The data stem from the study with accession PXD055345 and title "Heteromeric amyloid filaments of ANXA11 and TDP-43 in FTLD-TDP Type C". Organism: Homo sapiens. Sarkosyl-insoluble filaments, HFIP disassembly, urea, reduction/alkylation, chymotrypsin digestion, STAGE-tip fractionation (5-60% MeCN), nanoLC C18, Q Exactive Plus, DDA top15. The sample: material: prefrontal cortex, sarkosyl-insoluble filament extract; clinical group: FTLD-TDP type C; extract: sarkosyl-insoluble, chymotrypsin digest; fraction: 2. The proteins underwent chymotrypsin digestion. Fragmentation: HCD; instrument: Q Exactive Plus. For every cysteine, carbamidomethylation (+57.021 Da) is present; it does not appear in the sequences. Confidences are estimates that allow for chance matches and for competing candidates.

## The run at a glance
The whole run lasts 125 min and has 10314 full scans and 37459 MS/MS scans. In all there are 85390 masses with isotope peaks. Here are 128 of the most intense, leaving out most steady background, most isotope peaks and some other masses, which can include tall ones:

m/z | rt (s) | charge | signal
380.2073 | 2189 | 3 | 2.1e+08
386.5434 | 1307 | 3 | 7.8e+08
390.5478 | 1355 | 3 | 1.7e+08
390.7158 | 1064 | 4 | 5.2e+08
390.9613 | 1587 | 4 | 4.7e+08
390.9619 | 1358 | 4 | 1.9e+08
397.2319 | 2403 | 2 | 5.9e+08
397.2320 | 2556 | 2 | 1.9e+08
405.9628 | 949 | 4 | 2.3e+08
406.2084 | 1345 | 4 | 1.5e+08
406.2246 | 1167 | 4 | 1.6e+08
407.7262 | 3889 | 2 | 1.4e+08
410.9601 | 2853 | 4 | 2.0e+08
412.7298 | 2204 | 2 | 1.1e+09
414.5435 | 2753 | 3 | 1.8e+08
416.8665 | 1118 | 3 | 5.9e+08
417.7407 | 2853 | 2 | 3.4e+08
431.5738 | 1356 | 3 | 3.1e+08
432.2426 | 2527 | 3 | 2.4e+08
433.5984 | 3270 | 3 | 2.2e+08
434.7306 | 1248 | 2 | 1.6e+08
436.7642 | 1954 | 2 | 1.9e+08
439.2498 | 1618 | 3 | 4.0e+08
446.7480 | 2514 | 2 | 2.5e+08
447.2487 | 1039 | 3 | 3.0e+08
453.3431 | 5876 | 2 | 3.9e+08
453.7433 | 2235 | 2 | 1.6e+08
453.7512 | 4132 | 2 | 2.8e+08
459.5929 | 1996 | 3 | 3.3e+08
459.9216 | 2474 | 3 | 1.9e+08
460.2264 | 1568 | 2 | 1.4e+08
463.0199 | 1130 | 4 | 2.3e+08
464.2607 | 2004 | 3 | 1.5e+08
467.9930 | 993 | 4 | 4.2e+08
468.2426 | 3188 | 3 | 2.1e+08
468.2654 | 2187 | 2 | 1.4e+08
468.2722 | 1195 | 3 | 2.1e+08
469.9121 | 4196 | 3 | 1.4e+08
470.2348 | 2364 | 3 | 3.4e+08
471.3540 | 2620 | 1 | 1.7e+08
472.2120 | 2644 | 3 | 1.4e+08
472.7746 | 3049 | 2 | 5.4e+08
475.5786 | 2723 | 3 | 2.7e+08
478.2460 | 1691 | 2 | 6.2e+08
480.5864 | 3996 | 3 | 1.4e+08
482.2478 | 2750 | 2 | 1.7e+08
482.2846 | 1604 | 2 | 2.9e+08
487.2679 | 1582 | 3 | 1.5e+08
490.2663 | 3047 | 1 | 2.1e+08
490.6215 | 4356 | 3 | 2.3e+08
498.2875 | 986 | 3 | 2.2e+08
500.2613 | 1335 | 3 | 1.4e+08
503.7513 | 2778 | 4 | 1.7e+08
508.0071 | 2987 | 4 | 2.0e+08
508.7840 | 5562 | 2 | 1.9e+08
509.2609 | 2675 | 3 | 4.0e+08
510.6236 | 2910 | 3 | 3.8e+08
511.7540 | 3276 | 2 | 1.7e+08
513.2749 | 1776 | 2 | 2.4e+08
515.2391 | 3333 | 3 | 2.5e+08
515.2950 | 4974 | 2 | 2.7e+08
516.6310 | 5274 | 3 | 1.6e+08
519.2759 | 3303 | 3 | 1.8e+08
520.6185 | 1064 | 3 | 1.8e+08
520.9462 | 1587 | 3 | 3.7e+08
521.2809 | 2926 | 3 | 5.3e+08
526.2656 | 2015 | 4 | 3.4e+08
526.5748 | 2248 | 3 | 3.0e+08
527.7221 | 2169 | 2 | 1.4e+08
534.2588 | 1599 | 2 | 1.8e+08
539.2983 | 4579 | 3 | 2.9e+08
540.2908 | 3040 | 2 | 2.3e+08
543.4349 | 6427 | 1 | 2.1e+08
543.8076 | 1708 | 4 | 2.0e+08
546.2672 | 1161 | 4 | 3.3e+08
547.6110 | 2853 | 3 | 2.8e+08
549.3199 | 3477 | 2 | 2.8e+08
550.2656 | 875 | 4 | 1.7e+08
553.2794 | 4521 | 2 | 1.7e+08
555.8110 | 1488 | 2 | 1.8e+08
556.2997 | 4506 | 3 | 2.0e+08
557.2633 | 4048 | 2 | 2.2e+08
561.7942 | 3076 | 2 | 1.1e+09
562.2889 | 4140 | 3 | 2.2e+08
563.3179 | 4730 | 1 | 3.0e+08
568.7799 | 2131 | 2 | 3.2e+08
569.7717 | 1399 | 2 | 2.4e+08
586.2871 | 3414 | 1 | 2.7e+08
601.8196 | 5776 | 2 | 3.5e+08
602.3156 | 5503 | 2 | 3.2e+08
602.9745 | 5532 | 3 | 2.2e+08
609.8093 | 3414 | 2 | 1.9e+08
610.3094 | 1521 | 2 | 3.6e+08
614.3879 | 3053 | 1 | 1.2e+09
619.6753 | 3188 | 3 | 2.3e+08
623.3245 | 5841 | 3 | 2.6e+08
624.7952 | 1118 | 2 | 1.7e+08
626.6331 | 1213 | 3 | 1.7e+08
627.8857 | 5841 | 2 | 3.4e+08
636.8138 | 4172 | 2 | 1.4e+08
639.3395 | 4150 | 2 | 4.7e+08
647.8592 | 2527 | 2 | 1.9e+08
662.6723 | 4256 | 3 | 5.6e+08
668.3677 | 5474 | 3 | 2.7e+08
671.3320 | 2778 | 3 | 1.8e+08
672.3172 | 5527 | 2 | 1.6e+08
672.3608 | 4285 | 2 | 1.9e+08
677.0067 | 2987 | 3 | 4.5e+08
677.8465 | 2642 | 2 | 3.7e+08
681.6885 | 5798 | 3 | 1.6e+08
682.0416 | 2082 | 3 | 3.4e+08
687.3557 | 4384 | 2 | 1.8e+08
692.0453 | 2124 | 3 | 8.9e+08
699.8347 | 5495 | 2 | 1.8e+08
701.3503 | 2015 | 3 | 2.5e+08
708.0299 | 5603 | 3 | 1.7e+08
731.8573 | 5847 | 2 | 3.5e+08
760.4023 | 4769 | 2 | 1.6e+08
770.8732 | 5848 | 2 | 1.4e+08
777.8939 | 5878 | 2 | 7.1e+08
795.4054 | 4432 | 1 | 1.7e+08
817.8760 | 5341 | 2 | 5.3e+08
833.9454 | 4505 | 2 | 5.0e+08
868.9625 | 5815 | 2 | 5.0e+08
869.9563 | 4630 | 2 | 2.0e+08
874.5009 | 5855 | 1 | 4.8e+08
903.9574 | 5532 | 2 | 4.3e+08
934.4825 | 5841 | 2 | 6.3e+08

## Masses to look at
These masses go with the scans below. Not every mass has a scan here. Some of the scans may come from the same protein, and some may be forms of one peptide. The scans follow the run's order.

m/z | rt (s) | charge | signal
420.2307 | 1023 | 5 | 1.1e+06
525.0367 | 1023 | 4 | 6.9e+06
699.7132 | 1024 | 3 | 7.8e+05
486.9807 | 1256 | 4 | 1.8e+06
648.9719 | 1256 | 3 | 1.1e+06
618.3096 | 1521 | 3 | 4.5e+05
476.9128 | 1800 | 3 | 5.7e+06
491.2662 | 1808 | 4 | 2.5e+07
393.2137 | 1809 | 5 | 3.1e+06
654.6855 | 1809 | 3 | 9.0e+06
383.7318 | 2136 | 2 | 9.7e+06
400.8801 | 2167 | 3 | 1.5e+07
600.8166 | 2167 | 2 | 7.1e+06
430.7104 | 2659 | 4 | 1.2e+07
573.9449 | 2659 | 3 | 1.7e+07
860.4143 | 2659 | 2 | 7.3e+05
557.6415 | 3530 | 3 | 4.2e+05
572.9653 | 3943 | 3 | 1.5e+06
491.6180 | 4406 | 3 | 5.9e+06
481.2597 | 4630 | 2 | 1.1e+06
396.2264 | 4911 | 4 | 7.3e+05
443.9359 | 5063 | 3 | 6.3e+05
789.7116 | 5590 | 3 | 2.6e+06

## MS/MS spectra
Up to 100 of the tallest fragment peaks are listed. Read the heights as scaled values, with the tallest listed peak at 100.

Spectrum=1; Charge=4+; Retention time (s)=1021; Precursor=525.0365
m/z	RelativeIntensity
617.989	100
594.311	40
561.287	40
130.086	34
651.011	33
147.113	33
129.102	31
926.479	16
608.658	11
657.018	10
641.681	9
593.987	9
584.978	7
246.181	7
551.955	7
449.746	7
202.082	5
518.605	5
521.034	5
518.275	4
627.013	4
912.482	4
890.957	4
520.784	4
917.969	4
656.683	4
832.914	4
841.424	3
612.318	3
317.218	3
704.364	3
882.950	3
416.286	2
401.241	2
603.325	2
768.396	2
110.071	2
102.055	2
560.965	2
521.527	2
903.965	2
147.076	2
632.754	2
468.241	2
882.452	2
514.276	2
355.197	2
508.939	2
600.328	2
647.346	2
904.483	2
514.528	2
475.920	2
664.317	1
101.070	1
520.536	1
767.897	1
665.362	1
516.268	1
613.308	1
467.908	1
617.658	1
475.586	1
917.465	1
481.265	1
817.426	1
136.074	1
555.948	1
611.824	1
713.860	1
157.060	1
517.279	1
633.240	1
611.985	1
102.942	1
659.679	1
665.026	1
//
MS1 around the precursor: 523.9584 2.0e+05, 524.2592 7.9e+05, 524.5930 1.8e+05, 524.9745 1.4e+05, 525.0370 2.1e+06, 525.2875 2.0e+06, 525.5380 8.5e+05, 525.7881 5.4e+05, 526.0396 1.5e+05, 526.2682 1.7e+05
Fragment assignments: y1 +K = 147.11 | y2 +V = 246.18 | y3 +A = 317.22 | y4 +V = 416.29 | y11^2 = 600.33 | b2 +SN = 202.08 | b8^2 = 449.75 | b13^3 = 475.59 | b14^3 +Q = 518.28 | b15^2 +E = 841.42 | b15^3 = 561.29 | b16^2 +V = 890.96 | b16^3 = 594.31 | b17^2 +A = 926.48 | b17^3 = 617.99 | b18^3 +V = 651.01 | y1-H2O = 129.10 | y1-NH3 = 130.09 | b11-NH3^2 = 611.82 | b12-NH3^2 = 647.35 | b13-NH3^2 = 704.36 | b14-H2O^2 = 767.90 | b14-NH3^2 = 768.40 | b15-NH3^2 = 832.91 | b16-NH3^2 = 882.45 | b17-NH3^2 = 917.97 | precursor-H2O^4 = 520.54 | precursor-NH3^4 = 520.78 | immonium Q = 101.07 | immonium E = 102.06 | b13^3 13C = 475.92 | b14^3 13C = 518.61 | precursor-NH3^4 13C = 521.03 | b16-NH3^2 13C = 882.95
Rank 1: SNVVRARDNARANQEVAVK (90%)

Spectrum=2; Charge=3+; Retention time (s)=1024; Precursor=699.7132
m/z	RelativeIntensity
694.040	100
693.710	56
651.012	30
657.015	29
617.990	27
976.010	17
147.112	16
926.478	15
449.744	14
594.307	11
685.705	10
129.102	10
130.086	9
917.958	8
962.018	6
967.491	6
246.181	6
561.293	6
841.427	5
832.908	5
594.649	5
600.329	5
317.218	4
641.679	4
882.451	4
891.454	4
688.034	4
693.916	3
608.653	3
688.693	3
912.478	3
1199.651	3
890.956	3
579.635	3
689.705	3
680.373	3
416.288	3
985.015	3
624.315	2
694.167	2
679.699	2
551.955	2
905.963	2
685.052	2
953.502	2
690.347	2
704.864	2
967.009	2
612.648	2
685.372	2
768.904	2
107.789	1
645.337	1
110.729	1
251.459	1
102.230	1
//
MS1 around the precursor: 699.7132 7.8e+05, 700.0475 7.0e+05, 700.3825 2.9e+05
The same neutral mass as scan 1, at another charge and at about the same time. The peaks in common include scan 1's b15^2, b16^2, b17^2, y1, y2, y3, y4 and y11^2.
Fragment assignments: y1 +K = 147.11 | y2 +V = 246.18 | y3 +A = 317.22 | y4 +V = 416.29 | y11 = 1199.65 | y11^2 = 600.33 | b8^2 = 449.74 | b15^2 = 841.43 | b16^2 +V = 890.96 | b17^2 +A = 926.48 | b18^2 +V = 976.01 | y1-H2O = 129.10 | y1-NH3 = 130.09 | b15-NH3^2 = 832.91 | b16-NH3^2 = 882.45 | b17-NH3^2 = 917.96 | b18-H2O^2 = 967.01 | b18-NH3^2 = 967.49 | precursor-H2O^3 = 693.71 | precursor-NH3^3 = 694.04 | b16^2 13C = 891.45
Rank 1: SNVVRARDNARANQEVAVK (90%)

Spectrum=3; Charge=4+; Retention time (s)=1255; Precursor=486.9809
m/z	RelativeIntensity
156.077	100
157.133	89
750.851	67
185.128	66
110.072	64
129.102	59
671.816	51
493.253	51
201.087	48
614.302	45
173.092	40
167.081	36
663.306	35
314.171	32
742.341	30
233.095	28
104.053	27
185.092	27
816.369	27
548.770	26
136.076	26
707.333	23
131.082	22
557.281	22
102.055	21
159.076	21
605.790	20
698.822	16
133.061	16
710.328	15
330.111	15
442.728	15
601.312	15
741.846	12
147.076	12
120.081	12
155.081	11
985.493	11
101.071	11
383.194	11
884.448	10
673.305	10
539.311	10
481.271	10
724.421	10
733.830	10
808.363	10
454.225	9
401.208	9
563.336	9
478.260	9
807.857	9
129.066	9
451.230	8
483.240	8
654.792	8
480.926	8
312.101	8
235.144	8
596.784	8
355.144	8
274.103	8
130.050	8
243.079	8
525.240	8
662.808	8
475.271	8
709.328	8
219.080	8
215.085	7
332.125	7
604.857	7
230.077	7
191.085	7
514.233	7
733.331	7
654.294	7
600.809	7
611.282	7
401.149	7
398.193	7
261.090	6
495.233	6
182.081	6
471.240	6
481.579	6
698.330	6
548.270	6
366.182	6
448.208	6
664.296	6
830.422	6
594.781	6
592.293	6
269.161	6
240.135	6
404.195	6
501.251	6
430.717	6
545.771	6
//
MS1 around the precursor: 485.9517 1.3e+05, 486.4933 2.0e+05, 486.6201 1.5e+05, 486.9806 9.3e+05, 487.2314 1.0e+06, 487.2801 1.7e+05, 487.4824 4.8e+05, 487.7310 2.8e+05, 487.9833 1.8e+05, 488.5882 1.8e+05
Fragment assignments: y1 +H = 156.08 | y2 +I = 269.16 | y4 +RN = 539.31 | y6 +GK = 724.42 | y7 +C = 884.45 | y7^2 = 442.73 | y8 +T = 985.49 | y8^2 = 493.25 | y9^2 +Q = 557.28 | y10^2 +N = 614.30 | y11^2 +D = 671.82 | y11^3 = 448.21 | y12^2 +A = 707.33 | y13^2 +S = 750.85 | y14^2 +M = 816.37 | y16^3 +AE = 611.28 | b2 +LA = 185.13 | b3 +E = 314.17 | y3-NH3 = 366.18 | y9-H2O^2 = 548.27 | y9-NH3^2 = 548.77 | y10-NH3^2 = 605.79 | y11-H2O^2 = 662.81 | y11-NH3^2 = 663.31 | y12-H2O^2 = 698.33 | y12-NH3^2 = 698.82 | y13-H2O^2 = 741.85 | y13-NH3^2 = 742.34 | y14-NH3^2 = 807.86 | b5-H2O = 514.23 | a2 = 157.13 | internal SA-CO = 131.08 | internal SA = 159.08 | internal AE-CO = 173.09 | internal MS-CO = 191.09 | internal AE = 201.09 | internal MS = 219.08 | internal DN = 230.08 | internal EM-CO = 233.10 | internal EM-H2O = 243.08 | internal EM = 261.09 | internal SAD = 274.10 | internal AEM = 332.13 | immonium Q = 101.07 | immonium E = 102.06 | immonium M = 104.05 | immonium H = 110.07 | y14-NH3^2 13C = 808.36
Rank 1: LAEMSADNQTCGKRNIH (99%)

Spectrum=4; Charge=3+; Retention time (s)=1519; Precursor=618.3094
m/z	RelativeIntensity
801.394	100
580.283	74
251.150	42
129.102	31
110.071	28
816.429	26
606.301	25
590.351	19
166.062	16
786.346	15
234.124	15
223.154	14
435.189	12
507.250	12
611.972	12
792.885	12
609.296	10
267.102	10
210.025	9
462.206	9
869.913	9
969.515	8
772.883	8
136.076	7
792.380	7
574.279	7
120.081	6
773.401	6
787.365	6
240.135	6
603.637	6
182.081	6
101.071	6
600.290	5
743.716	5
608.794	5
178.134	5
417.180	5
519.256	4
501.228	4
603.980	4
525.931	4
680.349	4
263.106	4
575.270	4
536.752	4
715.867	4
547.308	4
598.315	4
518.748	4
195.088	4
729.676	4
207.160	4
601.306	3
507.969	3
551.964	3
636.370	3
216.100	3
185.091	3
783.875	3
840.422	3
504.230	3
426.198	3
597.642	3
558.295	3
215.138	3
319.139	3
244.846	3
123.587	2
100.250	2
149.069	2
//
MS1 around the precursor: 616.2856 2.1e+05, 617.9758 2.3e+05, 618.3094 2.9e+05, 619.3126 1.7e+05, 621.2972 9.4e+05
Fragment assignments: y1 +Y = 182.08 | y6 = 816.43 | y10^2 = 601.31 | y12^2 +GT = 680.35 | y13^2 +A = 715.87 | y14^2 +N = 772.88 | y15^2 +G = 801.39 | y16^2 +H = 869.91 | y16^3 = 580.28 | b2 +LH = 251.15 | b11^2 = 518.75 | y15-H2O^2 = 792.38 | y15-NH3^2 = 792.89 | a2 = 223.15 | precursor-H2O^3 = 611.97 | immonium H = 110.07 | immonium Y = 136.08
Rank 1: LHGNAGTRGGDHRVELY selected as M+1 (99%)

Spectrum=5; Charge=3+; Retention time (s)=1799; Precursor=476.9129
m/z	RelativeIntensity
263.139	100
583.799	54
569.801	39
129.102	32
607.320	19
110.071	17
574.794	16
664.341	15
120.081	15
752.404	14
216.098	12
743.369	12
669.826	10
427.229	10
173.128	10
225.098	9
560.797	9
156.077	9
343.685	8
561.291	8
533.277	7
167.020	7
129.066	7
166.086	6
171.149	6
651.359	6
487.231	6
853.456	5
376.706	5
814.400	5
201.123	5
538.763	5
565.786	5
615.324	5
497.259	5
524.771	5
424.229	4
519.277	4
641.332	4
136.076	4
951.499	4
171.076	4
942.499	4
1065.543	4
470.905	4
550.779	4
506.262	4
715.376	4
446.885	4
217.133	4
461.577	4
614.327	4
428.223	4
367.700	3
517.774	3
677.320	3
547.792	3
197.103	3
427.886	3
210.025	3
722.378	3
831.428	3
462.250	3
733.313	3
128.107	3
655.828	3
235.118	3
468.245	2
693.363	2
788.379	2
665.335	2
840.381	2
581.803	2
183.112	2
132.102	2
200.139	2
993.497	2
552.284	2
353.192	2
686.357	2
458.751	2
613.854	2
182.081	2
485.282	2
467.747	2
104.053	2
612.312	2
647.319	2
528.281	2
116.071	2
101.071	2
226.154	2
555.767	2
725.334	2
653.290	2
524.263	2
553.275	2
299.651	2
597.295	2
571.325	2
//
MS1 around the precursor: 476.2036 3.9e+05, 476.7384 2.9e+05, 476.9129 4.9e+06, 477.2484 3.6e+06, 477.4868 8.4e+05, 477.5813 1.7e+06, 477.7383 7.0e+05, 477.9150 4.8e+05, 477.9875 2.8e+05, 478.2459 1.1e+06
Fragment assignments: y1 +F = 166.09 | y2 +P = 263.14 | y4 +SH = 487.23 | y5 +K = 615.32 | y6 +A = 686.36 | y6^2 = 343.69 | y9^2 +REE = 550.78 | y10^2 +I = 607.32 | y11^2 +N = 664.34 | b2 +TN = 216.10 | b4 +IR = 485.28 | b5 +E = 614.33 | b6 +E = 743.37 | b7 +A = 814.40 | b8 +K = 942.50 | b10^2 +SH = 583.80 | y5-NH3^2 = 299.65 | y11-NH3^2 = 655.83 | b5-NH3 = 597.30 | b9-H2O^2 = 506.26 | b10-H2O^2 = 574.79 | a6 = 715.38 | precursor-H2O^3 = 470.91 | internal SH-CO = 197.10 | internal AK = 200.14 | internal SH = 225.10 | internal HP = 235.12 | internal KSH = 353.19 | internal AKSH = 424.23 | internal IREE = 528.28 | immonium H = 110.07 | immonium F = 120.08
Rank 1: TNIREEAKSHPF (99%)

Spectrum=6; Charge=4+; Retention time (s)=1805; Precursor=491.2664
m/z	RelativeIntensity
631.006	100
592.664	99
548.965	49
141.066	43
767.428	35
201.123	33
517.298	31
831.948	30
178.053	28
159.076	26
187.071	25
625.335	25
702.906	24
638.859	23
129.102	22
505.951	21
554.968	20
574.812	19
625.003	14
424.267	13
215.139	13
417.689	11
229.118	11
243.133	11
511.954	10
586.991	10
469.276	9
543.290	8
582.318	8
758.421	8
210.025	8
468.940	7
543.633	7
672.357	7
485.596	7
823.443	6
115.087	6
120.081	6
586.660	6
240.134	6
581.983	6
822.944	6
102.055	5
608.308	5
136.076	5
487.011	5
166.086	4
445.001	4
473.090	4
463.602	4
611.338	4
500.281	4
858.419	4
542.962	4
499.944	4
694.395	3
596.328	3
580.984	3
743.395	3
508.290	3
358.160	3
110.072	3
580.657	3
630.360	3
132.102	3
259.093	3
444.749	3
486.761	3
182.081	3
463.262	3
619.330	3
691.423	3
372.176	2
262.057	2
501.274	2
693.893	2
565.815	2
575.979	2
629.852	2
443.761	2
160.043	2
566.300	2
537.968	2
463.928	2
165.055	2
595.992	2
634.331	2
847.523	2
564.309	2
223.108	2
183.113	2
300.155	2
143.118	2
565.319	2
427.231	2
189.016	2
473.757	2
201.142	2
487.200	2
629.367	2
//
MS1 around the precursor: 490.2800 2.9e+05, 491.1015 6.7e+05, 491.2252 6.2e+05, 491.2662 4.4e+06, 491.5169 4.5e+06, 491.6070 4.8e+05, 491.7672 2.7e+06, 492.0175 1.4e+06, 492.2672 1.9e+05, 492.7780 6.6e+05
Fragment assignments: y1 +F = 166.09 | y2 +G = 223.11 | y6 = 691.42 | y7 +R = 847.52 | y7^2 = 424.27 | y9^2 +AD = 517.30 | y10^2 +D = 574.81 | y11^2 +K = 638.86 | y12^2 +K = 702.91 | y12^3 = 468.94 | y13^2 +E = 767.43 | y13^3 = 511.95 | y14^2 +E = 831.95 | y14^3 = 554.97 | y15^3 +L = 592.66 | y15^4 = 444.75 | y16^3 +D = 631.01 | b2 +AD = 187.07 | b3 +L = 300.16 | b14^3 = 542.96 | y9-H2O^2 = 508.29 | y10-NH3^2 = 566.30 | y11-H2O^2 = 629.85 | y12-NH3^2 = 694.40 | y13-H2O^2 = 758.42 | y14-H2O^2 = 822.94 | y14-NH3^2 = 823.44 | a2 = 159.08 | precursor-H2O^4 = 486.76 | precursor-NH3^4 = 487.01 | internal DL-CO = 201.12 | internal LE-CO = 215.14 | internal DL = 229.12 | internal LE = 243.13 | internal EE = 259.09 | internal DLE = 358.16 | internal LEE = 372.18 | internal DLEE = 487.20 | immonium E = 102.06 | immonium F = 120.08 | y15^4 13C = 445.00 | y12^3 13C = 469.28
Rank 1: ADLEEKKDADRKRAIGF (99%)

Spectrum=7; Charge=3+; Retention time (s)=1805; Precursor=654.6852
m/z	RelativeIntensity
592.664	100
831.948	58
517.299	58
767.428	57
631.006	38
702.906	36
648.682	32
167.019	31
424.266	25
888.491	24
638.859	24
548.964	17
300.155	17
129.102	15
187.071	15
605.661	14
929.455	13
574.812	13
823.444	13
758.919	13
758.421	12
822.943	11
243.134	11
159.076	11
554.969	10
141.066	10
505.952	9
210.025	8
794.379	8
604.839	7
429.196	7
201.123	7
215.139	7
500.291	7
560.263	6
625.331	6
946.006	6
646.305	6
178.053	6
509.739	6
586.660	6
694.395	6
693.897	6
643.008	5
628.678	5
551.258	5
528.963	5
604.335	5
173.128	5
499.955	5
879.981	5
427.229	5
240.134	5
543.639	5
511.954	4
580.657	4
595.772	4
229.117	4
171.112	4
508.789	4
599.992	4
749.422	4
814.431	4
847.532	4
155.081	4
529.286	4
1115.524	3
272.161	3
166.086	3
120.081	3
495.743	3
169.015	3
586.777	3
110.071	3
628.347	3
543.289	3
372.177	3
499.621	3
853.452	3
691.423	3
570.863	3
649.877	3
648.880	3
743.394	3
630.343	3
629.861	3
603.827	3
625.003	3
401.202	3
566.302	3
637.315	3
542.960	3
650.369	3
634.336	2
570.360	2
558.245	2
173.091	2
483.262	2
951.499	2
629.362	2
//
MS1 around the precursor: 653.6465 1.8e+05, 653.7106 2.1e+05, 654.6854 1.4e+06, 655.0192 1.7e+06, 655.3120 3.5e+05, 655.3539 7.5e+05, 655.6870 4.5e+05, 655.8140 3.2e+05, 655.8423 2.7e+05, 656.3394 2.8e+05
Same neutral mass as scan 6, at another charge and at about the same time. Shared peaks include that scan's y10^2, y11^2, y12^2, y13^2, y14^2, y14^3, y15^3 and y16^3.
Fragment assignments: y1 +F = 166.09 | y6 = 691.42 | y7 +R = 847.53 | y7^2 = 424.27 | y9^2 +AD = 517.30 | y10^2 +D = 574.81 | y11^2 +K = 638.86 | y12^2 +K = 702.91 | y13^2 +E = 767.43 | y14^2 +E = 831.95 | y14^3 = 554.97 | y15^2 +L = 888.49 | y15^3 = 592.66 | y16^2 +D = 946.01 | y16^3 = 631.01 | b2 +AD = 187.07 | b3 +L = 300.16 | b4 +E = 429.20 | b5 +E = 558.25 | b7 +KK = 814.43 | b8 +D = 929.46 | b10 +AD = 1115.52 | y9-NH3^2 = 508.79 | y10-NH3^2 = 566.30 | y11-NH3^2 = 630.34 | y12-H2O^2 = 693.90 | y12-NH3^2 = 694.40 | y13-H2O^2 = 758.42 | y13-NH3^2 = 758.92 | y14-H2O^2 = 822.94 | y14-NH3^2 = 823.44 | y15-NH3^2 = 879.98 | a2 = 159.08 | a3 = 272.16 | a4 = 401.20 | precursor-H2O^3 = 648.68 | internal IG = 171.11 | internal DL-CO = 201.12 | internal LE-CO = 215.14 | internal DL = 229.12 | internal LE = 243.13 | internal LEE = 372.18 | immonium F = 120.08
Rank 1: ADLEEKKDADRKRAIGF (99%)

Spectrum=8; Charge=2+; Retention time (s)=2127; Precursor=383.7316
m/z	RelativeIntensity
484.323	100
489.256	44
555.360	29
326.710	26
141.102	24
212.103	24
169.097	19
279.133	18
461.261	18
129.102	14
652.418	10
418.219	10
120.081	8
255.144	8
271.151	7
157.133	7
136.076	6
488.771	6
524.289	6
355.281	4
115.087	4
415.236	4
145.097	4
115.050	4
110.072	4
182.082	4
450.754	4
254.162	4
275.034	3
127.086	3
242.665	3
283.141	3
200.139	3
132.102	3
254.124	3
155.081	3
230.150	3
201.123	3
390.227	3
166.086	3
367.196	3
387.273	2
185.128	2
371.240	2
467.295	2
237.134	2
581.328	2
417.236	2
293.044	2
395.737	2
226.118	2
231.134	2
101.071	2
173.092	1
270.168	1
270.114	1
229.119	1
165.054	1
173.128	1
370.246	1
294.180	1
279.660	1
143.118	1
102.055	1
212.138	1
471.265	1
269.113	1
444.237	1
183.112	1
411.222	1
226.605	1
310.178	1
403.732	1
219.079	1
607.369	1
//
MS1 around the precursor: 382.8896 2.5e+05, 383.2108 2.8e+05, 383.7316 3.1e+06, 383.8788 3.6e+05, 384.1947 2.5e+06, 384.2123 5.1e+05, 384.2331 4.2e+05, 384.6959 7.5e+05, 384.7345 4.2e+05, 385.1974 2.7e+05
Fragment assignments: y1 +L = 132.10 | y3 +RV = 387.27 | y4 +P = 484.32 | y4^2 = 242.67 | y5 +A = 555.36 | y6 +P = 652.42 | y6^2 = 326.71 | b2 +GG = 115.05 | b3 +P = 212.10 | b4 +A = 283.14 | y3-NH3 = 370.25 | y4-NH3 = 467.30 | a4 = 255.14 | internal GP-CO = 127.09 | internal PA-CO = 141.10 | internal GP = 155.08 | internal PA = 169.10 | internal GPA = 226.12 | internal PR = 254.16
Rank 1: GGPAPRVL (99%)

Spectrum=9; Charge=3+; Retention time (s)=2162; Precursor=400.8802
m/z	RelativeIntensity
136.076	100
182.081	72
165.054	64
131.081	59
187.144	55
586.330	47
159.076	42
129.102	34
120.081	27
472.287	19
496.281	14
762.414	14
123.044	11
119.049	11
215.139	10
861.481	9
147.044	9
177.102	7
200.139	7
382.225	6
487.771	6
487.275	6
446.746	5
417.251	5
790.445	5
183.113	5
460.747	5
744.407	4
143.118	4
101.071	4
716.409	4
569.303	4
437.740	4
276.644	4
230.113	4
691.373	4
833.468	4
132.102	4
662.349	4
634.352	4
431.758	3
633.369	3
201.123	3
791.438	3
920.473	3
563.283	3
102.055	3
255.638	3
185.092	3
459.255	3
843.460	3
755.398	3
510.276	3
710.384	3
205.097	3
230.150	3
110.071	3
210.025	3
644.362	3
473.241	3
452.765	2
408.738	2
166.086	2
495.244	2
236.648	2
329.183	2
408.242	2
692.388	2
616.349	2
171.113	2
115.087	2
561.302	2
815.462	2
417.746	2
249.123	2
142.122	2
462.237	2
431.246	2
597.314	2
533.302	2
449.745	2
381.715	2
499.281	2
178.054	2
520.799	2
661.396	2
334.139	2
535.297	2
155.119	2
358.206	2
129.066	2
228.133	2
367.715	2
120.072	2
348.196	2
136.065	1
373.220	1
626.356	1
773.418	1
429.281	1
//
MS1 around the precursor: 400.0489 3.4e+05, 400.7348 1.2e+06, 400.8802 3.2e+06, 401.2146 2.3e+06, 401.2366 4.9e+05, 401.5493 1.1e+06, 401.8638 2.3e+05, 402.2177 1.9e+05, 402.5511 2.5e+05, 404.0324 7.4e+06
Fragment assignments: y1 +Y = 182.08 | b2 +SA = 159.08 | b3 +A = 230.11 | b4 +K = 358.21 | b5 +T = 459.26 | b7 +KG = 644.36 | b8 +F = 791.44 | b9 +E = 920.47 | b9^2 = 460.75 | b10^2 +V = 510.28 | b7-H2O = 626.36 | b8-H2O = 773.42 | a2 = 131.08 | internal GFE = 334.14 | internal AKTK = 429.28 | immonium E = 102.06 | immonium F = 120.08 | immonium Y = 136.08
Rank 1: SAAKTKGFEVY (99%)

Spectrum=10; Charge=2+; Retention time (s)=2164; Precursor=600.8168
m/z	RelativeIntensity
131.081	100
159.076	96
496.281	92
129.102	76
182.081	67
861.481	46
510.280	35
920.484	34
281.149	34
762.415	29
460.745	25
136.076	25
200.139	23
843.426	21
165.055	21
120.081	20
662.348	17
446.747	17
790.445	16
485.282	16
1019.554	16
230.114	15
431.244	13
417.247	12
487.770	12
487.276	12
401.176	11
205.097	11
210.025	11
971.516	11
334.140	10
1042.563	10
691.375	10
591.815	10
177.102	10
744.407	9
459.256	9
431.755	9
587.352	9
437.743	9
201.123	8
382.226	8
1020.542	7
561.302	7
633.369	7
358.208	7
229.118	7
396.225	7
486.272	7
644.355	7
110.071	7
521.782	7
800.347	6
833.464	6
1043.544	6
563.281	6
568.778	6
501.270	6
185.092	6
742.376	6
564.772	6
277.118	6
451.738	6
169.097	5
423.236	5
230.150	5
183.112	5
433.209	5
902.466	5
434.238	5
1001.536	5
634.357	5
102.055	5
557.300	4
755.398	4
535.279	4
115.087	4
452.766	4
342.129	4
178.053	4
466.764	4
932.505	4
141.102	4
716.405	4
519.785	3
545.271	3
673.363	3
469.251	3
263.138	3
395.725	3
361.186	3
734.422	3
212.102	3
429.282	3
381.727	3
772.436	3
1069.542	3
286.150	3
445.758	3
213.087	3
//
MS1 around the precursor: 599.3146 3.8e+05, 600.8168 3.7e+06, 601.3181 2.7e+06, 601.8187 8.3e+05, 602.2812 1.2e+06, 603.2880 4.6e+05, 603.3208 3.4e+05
Same neutral mass as scan 9, in a different charge state and at about the same time. The peaks in common include scan 9's b2, b3, b4, b5, b9, b9^2, b10^2 and y1.
Fragment assignments: y1 +Y = 182.08 | y2 +V = 281.15 | y6 = 742.38 | y7 +T = 843.43 | y8 +K = 971.52 | y9 +A = 1042.56 | y9^2 = 521.78 | y10^2 +A = 557.30 | b2 +SA = 159.08 | b3 +A = 230.11 | b4 +K = 358.21 | b5 +T = 459.26 | b6 +K = 587.35 | b8^2 +GF = 396.23 | b9 +E = 920.48 | b9^2 = 460.75 | b10 +V = 1019.55 | b10^2 = 510.28 | y2-H2O = 263.14 | b3-H2O = 212.10 | b9-H2O = 902.47 | b9-H2O^2 = 451.74 | b10-H2O = 1001.54 | b10-H2O^2 = 501.27 | a2 = 131.08 | precursor-H2O^2 = 591.82 | internal GF-CO = 177.10 | internal AK = 200.14 | internal EV-CO = 201.12 | internal GF = 205.10 | internal EV = 229.12 | internal KT = 230.15 | internal FE = 277.12 | internal GFE = 334.14 | internal AKTK = 429.28 | internal GFEV = 433.21 | internal TKGF = 434.24 | immonium E = 102.06 | immonium F = 120.08 | immonium Y = 136.08
Rank 1: SAAKTKGFEVY (98%)

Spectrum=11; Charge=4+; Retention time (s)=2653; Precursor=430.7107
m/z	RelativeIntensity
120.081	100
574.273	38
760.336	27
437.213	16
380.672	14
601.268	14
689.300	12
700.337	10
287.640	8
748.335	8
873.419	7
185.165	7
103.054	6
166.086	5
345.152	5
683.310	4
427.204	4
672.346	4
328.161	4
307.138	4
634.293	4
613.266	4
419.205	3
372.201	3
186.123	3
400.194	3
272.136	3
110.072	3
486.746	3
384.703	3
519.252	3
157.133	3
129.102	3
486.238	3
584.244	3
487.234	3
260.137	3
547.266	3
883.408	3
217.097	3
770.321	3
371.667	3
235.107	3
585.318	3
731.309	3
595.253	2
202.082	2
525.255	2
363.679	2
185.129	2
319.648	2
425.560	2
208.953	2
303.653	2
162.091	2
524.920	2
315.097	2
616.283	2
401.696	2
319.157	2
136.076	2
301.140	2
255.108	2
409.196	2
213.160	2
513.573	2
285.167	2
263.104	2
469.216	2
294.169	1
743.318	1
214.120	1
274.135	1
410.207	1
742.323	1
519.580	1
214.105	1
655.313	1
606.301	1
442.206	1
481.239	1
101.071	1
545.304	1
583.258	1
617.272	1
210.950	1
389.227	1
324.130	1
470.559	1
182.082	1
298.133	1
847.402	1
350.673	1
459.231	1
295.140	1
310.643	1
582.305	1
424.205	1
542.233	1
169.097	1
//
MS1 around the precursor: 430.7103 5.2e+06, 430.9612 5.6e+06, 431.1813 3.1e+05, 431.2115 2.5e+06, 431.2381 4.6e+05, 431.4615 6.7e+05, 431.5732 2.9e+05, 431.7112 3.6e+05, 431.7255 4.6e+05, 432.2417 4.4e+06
Fragment assignments: y1 +F = 166.09 | y3 +RD = 437.21 | y4 +H = 574.27 | y4^2 = 287.64 | y5 +D = 689.30 | y5^2 = 345.15 | y6 +A = 760.34 | y6^2 = 380.67 | y7 +I = 873.42 | y8^2 +V = 486.75 | y13^3 = 524.92 | b2 +FD = 263.10 | b3 +R = 419.21 | b4 +Q = 547.27 | b4^2 = 274.14 | b5 +S = 634.29 | b6 +N = 748.34 | b7 +V = 847.40 | b7^2 = 424.21 | y6-H2O = 742.32 | y6-NH3 = 743.32 | y6-H2O^2 = 371.67 | b5-H2O = 616.28 | b5-NH3 = 617.27 | b6-NH3 = 731.31 | a2 = 235.11 | a5 = 606.30 | internal IA-CO = 157.13 | internal IA = 185.13 | internal VI-CO = 185.17 | internal NV-CO = 186.12 | internal SN = 202.08 | internal VI = 213.16 | internal NV = 214.12 | internal DR = 272.14 | internal RQ = 285.17 | internal HR = 294.17 | internal ADH = 324.13 | internal RQS = 372.20 | internal DRQ = 400.19 | internal DHR = 409.20 | internal RQSN = 486.24 | immonium Q = 101.07 | immonium H = 110.07 | immonium F = 120.08 | y13^3 13C = 525.26
Rank 1: FDRQSNVIADHRDF (99%)

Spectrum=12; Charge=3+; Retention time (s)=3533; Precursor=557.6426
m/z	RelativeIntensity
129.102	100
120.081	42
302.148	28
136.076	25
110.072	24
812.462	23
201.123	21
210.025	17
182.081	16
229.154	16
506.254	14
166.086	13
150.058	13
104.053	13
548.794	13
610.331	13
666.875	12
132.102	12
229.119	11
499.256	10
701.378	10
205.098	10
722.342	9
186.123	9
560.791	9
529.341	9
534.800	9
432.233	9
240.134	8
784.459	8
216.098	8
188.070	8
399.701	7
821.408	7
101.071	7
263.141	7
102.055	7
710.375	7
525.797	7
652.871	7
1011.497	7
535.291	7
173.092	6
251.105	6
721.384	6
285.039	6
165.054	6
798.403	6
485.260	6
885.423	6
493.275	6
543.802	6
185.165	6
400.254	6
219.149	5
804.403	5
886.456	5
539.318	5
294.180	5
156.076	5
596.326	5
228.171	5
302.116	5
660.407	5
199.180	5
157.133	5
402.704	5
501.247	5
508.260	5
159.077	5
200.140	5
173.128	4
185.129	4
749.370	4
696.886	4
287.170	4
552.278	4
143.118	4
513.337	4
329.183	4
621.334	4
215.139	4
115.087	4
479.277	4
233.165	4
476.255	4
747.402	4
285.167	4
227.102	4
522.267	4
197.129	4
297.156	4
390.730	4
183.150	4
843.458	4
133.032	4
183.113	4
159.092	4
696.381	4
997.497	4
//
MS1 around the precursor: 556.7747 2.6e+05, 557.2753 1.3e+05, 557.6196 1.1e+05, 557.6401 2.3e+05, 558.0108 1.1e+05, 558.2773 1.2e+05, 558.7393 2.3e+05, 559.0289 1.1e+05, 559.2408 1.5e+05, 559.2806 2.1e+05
Fragment assignments: y1 +L = 132.10 | y2 +M = 263.14 | y9 = 1011.50 | y9^2 = 506.25 | b2 +TG = 159.08 | b3 +K = 287.17 | b4 +I = 400.25 | b5 +L = 513.34 | b6 +F = 660.41 | b13-NH3^2 = 696.38 | immonium M = 104.05 | immonium H = 110.07 | immonium F = 120.08 | b13-NH3^2 13C = 696.89
Rank 1: TGKILFPGKTNNHML (75%)

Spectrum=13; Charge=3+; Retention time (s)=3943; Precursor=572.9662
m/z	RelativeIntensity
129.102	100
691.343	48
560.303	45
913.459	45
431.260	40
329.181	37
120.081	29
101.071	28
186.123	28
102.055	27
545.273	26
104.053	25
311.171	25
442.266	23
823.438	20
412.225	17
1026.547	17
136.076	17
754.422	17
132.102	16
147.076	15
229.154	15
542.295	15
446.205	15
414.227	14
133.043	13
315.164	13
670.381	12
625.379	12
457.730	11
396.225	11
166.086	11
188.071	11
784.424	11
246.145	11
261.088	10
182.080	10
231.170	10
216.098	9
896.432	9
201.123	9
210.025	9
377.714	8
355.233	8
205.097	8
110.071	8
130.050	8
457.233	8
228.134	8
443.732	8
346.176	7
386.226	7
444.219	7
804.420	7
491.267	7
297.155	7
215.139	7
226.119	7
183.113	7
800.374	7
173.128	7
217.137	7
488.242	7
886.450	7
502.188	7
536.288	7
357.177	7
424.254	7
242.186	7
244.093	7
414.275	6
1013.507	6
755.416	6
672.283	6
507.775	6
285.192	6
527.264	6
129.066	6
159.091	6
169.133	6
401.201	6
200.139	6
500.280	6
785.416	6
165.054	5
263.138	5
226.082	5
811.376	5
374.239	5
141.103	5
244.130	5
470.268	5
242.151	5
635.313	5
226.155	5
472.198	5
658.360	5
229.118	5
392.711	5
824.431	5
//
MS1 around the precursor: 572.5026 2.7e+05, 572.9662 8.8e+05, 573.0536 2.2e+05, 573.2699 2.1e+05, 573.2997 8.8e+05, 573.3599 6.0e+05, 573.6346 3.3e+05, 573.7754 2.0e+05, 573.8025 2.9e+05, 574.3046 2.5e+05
Fragment assignments: y1 +Q = 147.08 | y2 +V = 246.15 | y3 +K = 374.24 | y4 +G = 431.26 | y5 +E = 560.30 | y6 +M = 691.34 | y6^2 = 346.18 | y7 +L = 804.42 | b2 +IK = 242.19 | b4 +AE = 442.27 | b6 +LD = 670.38 | b7 +N = 784.42 | b7^2 = 392.71 | b8 +E = 913.46 | b8^2 = 457.23 | b9 +L = 1026.55 | y1-H2O = 129.07 | y1-NH3 = 130.05 | y2-H2O = 228.13 | y2-NH3 = 229.12 | y5-H2O = 542.30 | b4-H2O = 424.25 | b8-NH3 = 896.43 | internal GKV = 285.19 | internal EGK-H2O = 297.16 | internal KAE-H2O = 311.17 | internal EGK = 315.16 | internal KAE = 329.18 | internal NEL = 357.18 | internal MEGK = 446.21 | immonium Q = 101.07 | immonium E = 102.06 | immonium M = 104.05
Rank 1: IKAELDNELMEGKVQ (99%)

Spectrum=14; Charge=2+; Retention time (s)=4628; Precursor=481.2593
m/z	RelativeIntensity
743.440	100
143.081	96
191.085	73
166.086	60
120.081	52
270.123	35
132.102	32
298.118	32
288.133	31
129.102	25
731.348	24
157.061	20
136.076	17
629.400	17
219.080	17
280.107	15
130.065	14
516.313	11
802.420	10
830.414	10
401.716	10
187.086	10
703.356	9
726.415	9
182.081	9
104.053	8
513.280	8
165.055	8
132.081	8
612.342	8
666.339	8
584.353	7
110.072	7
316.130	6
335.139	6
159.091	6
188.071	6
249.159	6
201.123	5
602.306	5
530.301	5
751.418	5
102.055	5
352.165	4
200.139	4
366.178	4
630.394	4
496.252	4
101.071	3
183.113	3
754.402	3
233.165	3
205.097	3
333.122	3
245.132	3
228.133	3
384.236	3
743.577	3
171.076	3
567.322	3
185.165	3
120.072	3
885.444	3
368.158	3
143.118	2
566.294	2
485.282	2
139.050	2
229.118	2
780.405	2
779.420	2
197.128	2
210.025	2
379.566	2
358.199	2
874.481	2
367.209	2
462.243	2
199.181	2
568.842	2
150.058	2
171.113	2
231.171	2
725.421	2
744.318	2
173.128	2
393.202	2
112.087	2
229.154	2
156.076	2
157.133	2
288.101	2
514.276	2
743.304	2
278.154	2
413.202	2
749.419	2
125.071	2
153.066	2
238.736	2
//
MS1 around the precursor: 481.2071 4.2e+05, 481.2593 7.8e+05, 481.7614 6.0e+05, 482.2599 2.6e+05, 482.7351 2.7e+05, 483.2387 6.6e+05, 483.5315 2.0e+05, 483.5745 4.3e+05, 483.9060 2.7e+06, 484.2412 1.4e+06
Fragment assignments: y1 +L = 132.10 | y2 +V = 231.17 | y4 +RE = 516.31 | y5 +L = 629.40 | y6 +N = 743.44 | y7 +M = 874.48 | b2 +SM = 219.08 | b3 +N = 333.12 | b5 +LR = 602.31 | b6 +E = 731.35 | b6^2 = 366.18 | b7 +V = 830.41 | y6-NH3 = 726.42 | a2 = 191.09 | a6 = 703.36 | a7 = 802.42 | internal NLR = 384.24 | internal NLRE = 513.28 | immonium E = 102.06 | immonium M = 104.05 | immonium R-NH3 = 112.09
Rank 1: SMNLREVL (99%)

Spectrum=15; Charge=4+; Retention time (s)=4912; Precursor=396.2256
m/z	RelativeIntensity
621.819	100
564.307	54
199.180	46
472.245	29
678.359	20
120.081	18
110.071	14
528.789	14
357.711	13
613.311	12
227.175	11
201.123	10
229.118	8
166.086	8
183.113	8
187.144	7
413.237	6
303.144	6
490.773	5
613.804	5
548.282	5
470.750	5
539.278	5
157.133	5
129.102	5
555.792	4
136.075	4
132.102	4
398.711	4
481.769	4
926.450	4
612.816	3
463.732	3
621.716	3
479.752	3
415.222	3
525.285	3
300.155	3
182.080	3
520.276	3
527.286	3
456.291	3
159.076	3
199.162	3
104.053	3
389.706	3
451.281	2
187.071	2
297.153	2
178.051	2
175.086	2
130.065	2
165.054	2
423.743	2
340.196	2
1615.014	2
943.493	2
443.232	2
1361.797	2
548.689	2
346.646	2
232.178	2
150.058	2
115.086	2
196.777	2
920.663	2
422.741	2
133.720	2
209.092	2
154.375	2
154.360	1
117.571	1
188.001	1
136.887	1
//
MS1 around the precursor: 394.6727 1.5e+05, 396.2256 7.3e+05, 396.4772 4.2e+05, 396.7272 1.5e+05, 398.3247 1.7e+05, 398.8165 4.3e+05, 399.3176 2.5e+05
Fragment assignments: y1 +F = 166.09 | y2 +H = 303.14 | y5^2 +RVR = 357.71 | y6^2 +D = 415.22 | y7 +N = 943.49 | y7^2 = 472.25 | y8^2 +I = 528.79 | y9^2 +A = 564.31 | y10^2 +D = 621.82 | y11^2 +L = 678.36 | b2 +II = 227.18 | y7-NH3 = 926.45 | y7-NH3^2 = 463.73 | y8-NH3^2 = 520.28 | y9-NH3^2 = 555.79 | y10-H2O^2 = 612.82 | y10-NH3^2 = 613.31 | a2 = 199.18 | internal DA-CO = 159.08 | internal DA = 187.07 | internal LD-CO = 201.12 | internal LD = 229.12 | internal LDA = 300.16 | internal ILDA = 413.24 | immonium H = 110.07 | immonium F = 120.08
Rank 1: IILDAINDRVRHF (99%)

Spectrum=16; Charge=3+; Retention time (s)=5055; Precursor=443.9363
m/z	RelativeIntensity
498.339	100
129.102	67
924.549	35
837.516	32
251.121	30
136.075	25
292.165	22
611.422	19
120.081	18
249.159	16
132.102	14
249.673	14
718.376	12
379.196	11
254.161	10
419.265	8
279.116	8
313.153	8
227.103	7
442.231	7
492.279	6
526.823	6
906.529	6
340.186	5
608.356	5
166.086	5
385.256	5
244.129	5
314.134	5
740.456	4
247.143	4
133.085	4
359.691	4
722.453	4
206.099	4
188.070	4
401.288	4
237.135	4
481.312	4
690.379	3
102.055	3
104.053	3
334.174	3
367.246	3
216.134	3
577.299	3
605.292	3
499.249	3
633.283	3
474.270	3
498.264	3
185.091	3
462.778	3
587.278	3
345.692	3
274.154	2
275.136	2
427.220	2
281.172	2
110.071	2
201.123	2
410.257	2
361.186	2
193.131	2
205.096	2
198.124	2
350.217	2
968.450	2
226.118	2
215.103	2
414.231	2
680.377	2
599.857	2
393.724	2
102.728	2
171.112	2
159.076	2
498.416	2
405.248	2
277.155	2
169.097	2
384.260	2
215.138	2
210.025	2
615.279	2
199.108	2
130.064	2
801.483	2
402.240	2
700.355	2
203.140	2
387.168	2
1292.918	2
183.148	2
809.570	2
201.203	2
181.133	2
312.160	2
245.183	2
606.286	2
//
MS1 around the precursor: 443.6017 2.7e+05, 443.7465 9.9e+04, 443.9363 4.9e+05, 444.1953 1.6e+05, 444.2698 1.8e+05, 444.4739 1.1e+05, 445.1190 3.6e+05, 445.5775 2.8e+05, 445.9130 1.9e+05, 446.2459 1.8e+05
Fragment assignments: y1 +L = 132.10 | y2 +I = 245.18 | y3 +R = 401.29 | y4 +P = 498.34 | y4^2 = 249.67 | y5 +L = 611.42 | y7 +PE = 837.52 | y7^2 = 419.27 | y8 +S = 924.55 | y8^2 = 462.78 | y9^2 +K = 526.82 | y10^2 +Y = 608.36 | b2 +IY = 277.16 | b3 +K = 405.25 | b4 +S = 492.28 | b6 +PE = 718.38 | b6^2 = 359.69 | y3-NH3 = 384.26 | y4-NH3 = 481.31 | y6-H2O = 722.45 | y7-H2O^2 = 410.26 | y8-H2O = 906.53 | b4-H2O = 474.27 | a2 = 249.16 | a6 = 690.38 | internal SP = 185.09 | internal KS-H2O = 198.12 | internal PE-CO = 199.11 | internal KS = 216.13 | internal PE = 227.10 | internal PR = 254.16 | internal YK = 292.17 | internal SPE = 314.13 | internal PEL = 340.19 | internal YKS-H2O = 361.19 | internal LPR = 367.25 | internal YKS = 379.20 | internal SPEL = 427.22 | internal KSPE = 442.23 | immonium E = 102.06 | immonium Y = 136.08
Rank 1: IYKSPELPRIL selected as M+1 (99%)

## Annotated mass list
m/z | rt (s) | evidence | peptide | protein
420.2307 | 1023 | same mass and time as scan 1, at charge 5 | SNVVRARDNARANQEVAVK | PRP4K
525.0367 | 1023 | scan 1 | SNVVRARDNARANQEVAVK | PRP4K
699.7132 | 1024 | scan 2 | SNVVRARDNARANQEVAVK | PRP4K
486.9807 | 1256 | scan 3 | LAEMSADNQTCGKRNIH | YLPM1
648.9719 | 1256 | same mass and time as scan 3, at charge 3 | LAEMSADNQTCGKRNIH | YLPM1
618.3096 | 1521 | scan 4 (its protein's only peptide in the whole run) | LHGNAGTRGGDHRVELY selected as M+1 | ABHD12 (rests on one peptide)
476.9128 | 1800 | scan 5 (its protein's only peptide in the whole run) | TNIREEAKSHPF | ABHD12 (rests on one peptide)
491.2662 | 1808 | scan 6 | ADLEEKKDADRKRAIGF | YLPM1
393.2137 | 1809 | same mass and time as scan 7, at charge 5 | ADLEEKKDADRKRAIGF | YLPM1
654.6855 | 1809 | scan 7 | ADLEEKKDADRKRAIGF | YLPM1
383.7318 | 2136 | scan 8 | GGPAPRVL | YLPM1 (or a close relative)
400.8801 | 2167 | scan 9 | SAAKTKGFEVY | YLPM1
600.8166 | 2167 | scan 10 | SAAKTKGFEVY | YLPM1
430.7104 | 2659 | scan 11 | FDRQSNVIADHRDF | YLPM1
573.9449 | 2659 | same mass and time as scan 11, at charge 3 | FDRQSNVIADHRDF | YLPM1
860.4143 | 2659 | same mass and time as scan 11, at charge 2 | FDRQSNVIADHRDF | YLPM1
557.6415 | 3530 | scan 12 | TGKILFPGKTNNHML (uncertain) | PRP4K, if the peptide is right
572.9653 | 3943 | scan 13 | IKAELDNELMEGKVQ | PRP4K
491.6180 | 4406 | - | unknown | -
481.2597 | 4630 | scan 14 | SMNLREVL | PRP4K
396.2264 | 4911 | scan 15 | IILDAINDRVRHF | YLPM1
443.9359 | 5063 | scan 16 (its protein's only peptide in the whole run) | IYKSPELPRIL selected as M+1 | ABHD12 (rests on one peptide)
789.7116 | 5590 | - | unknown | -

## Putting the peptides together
- Scans 1, 2, 13 and 14: 3 peptides of Serine/threonine-protein kinase PRP4 homolog (PRP4K, Q13523). These scans cover residues 116-130, 699-717 and 771-778 of its 1007 residues. Scan 12 may belong here too.
- Scans 3, 6, 7, 8, 9, 10, 11 and 15: 6 peptides of YLP motif-containing protein 1 (YLPM1, P49750). These scans cover residues 1696-1709, 1862-1869, 1929-1941, 1946-1973 and 2102-2118 of its 2146 residues. 1 of the peptides could also come from a close relative.
- Scans 4, 5 and 16: 3 peptides of Lysophosphatidylserine lipase ABHD12 (ABHD12, Q8N2K0). These scans cover residues 174-190, 276-287 and 375-385 of its 398 residues.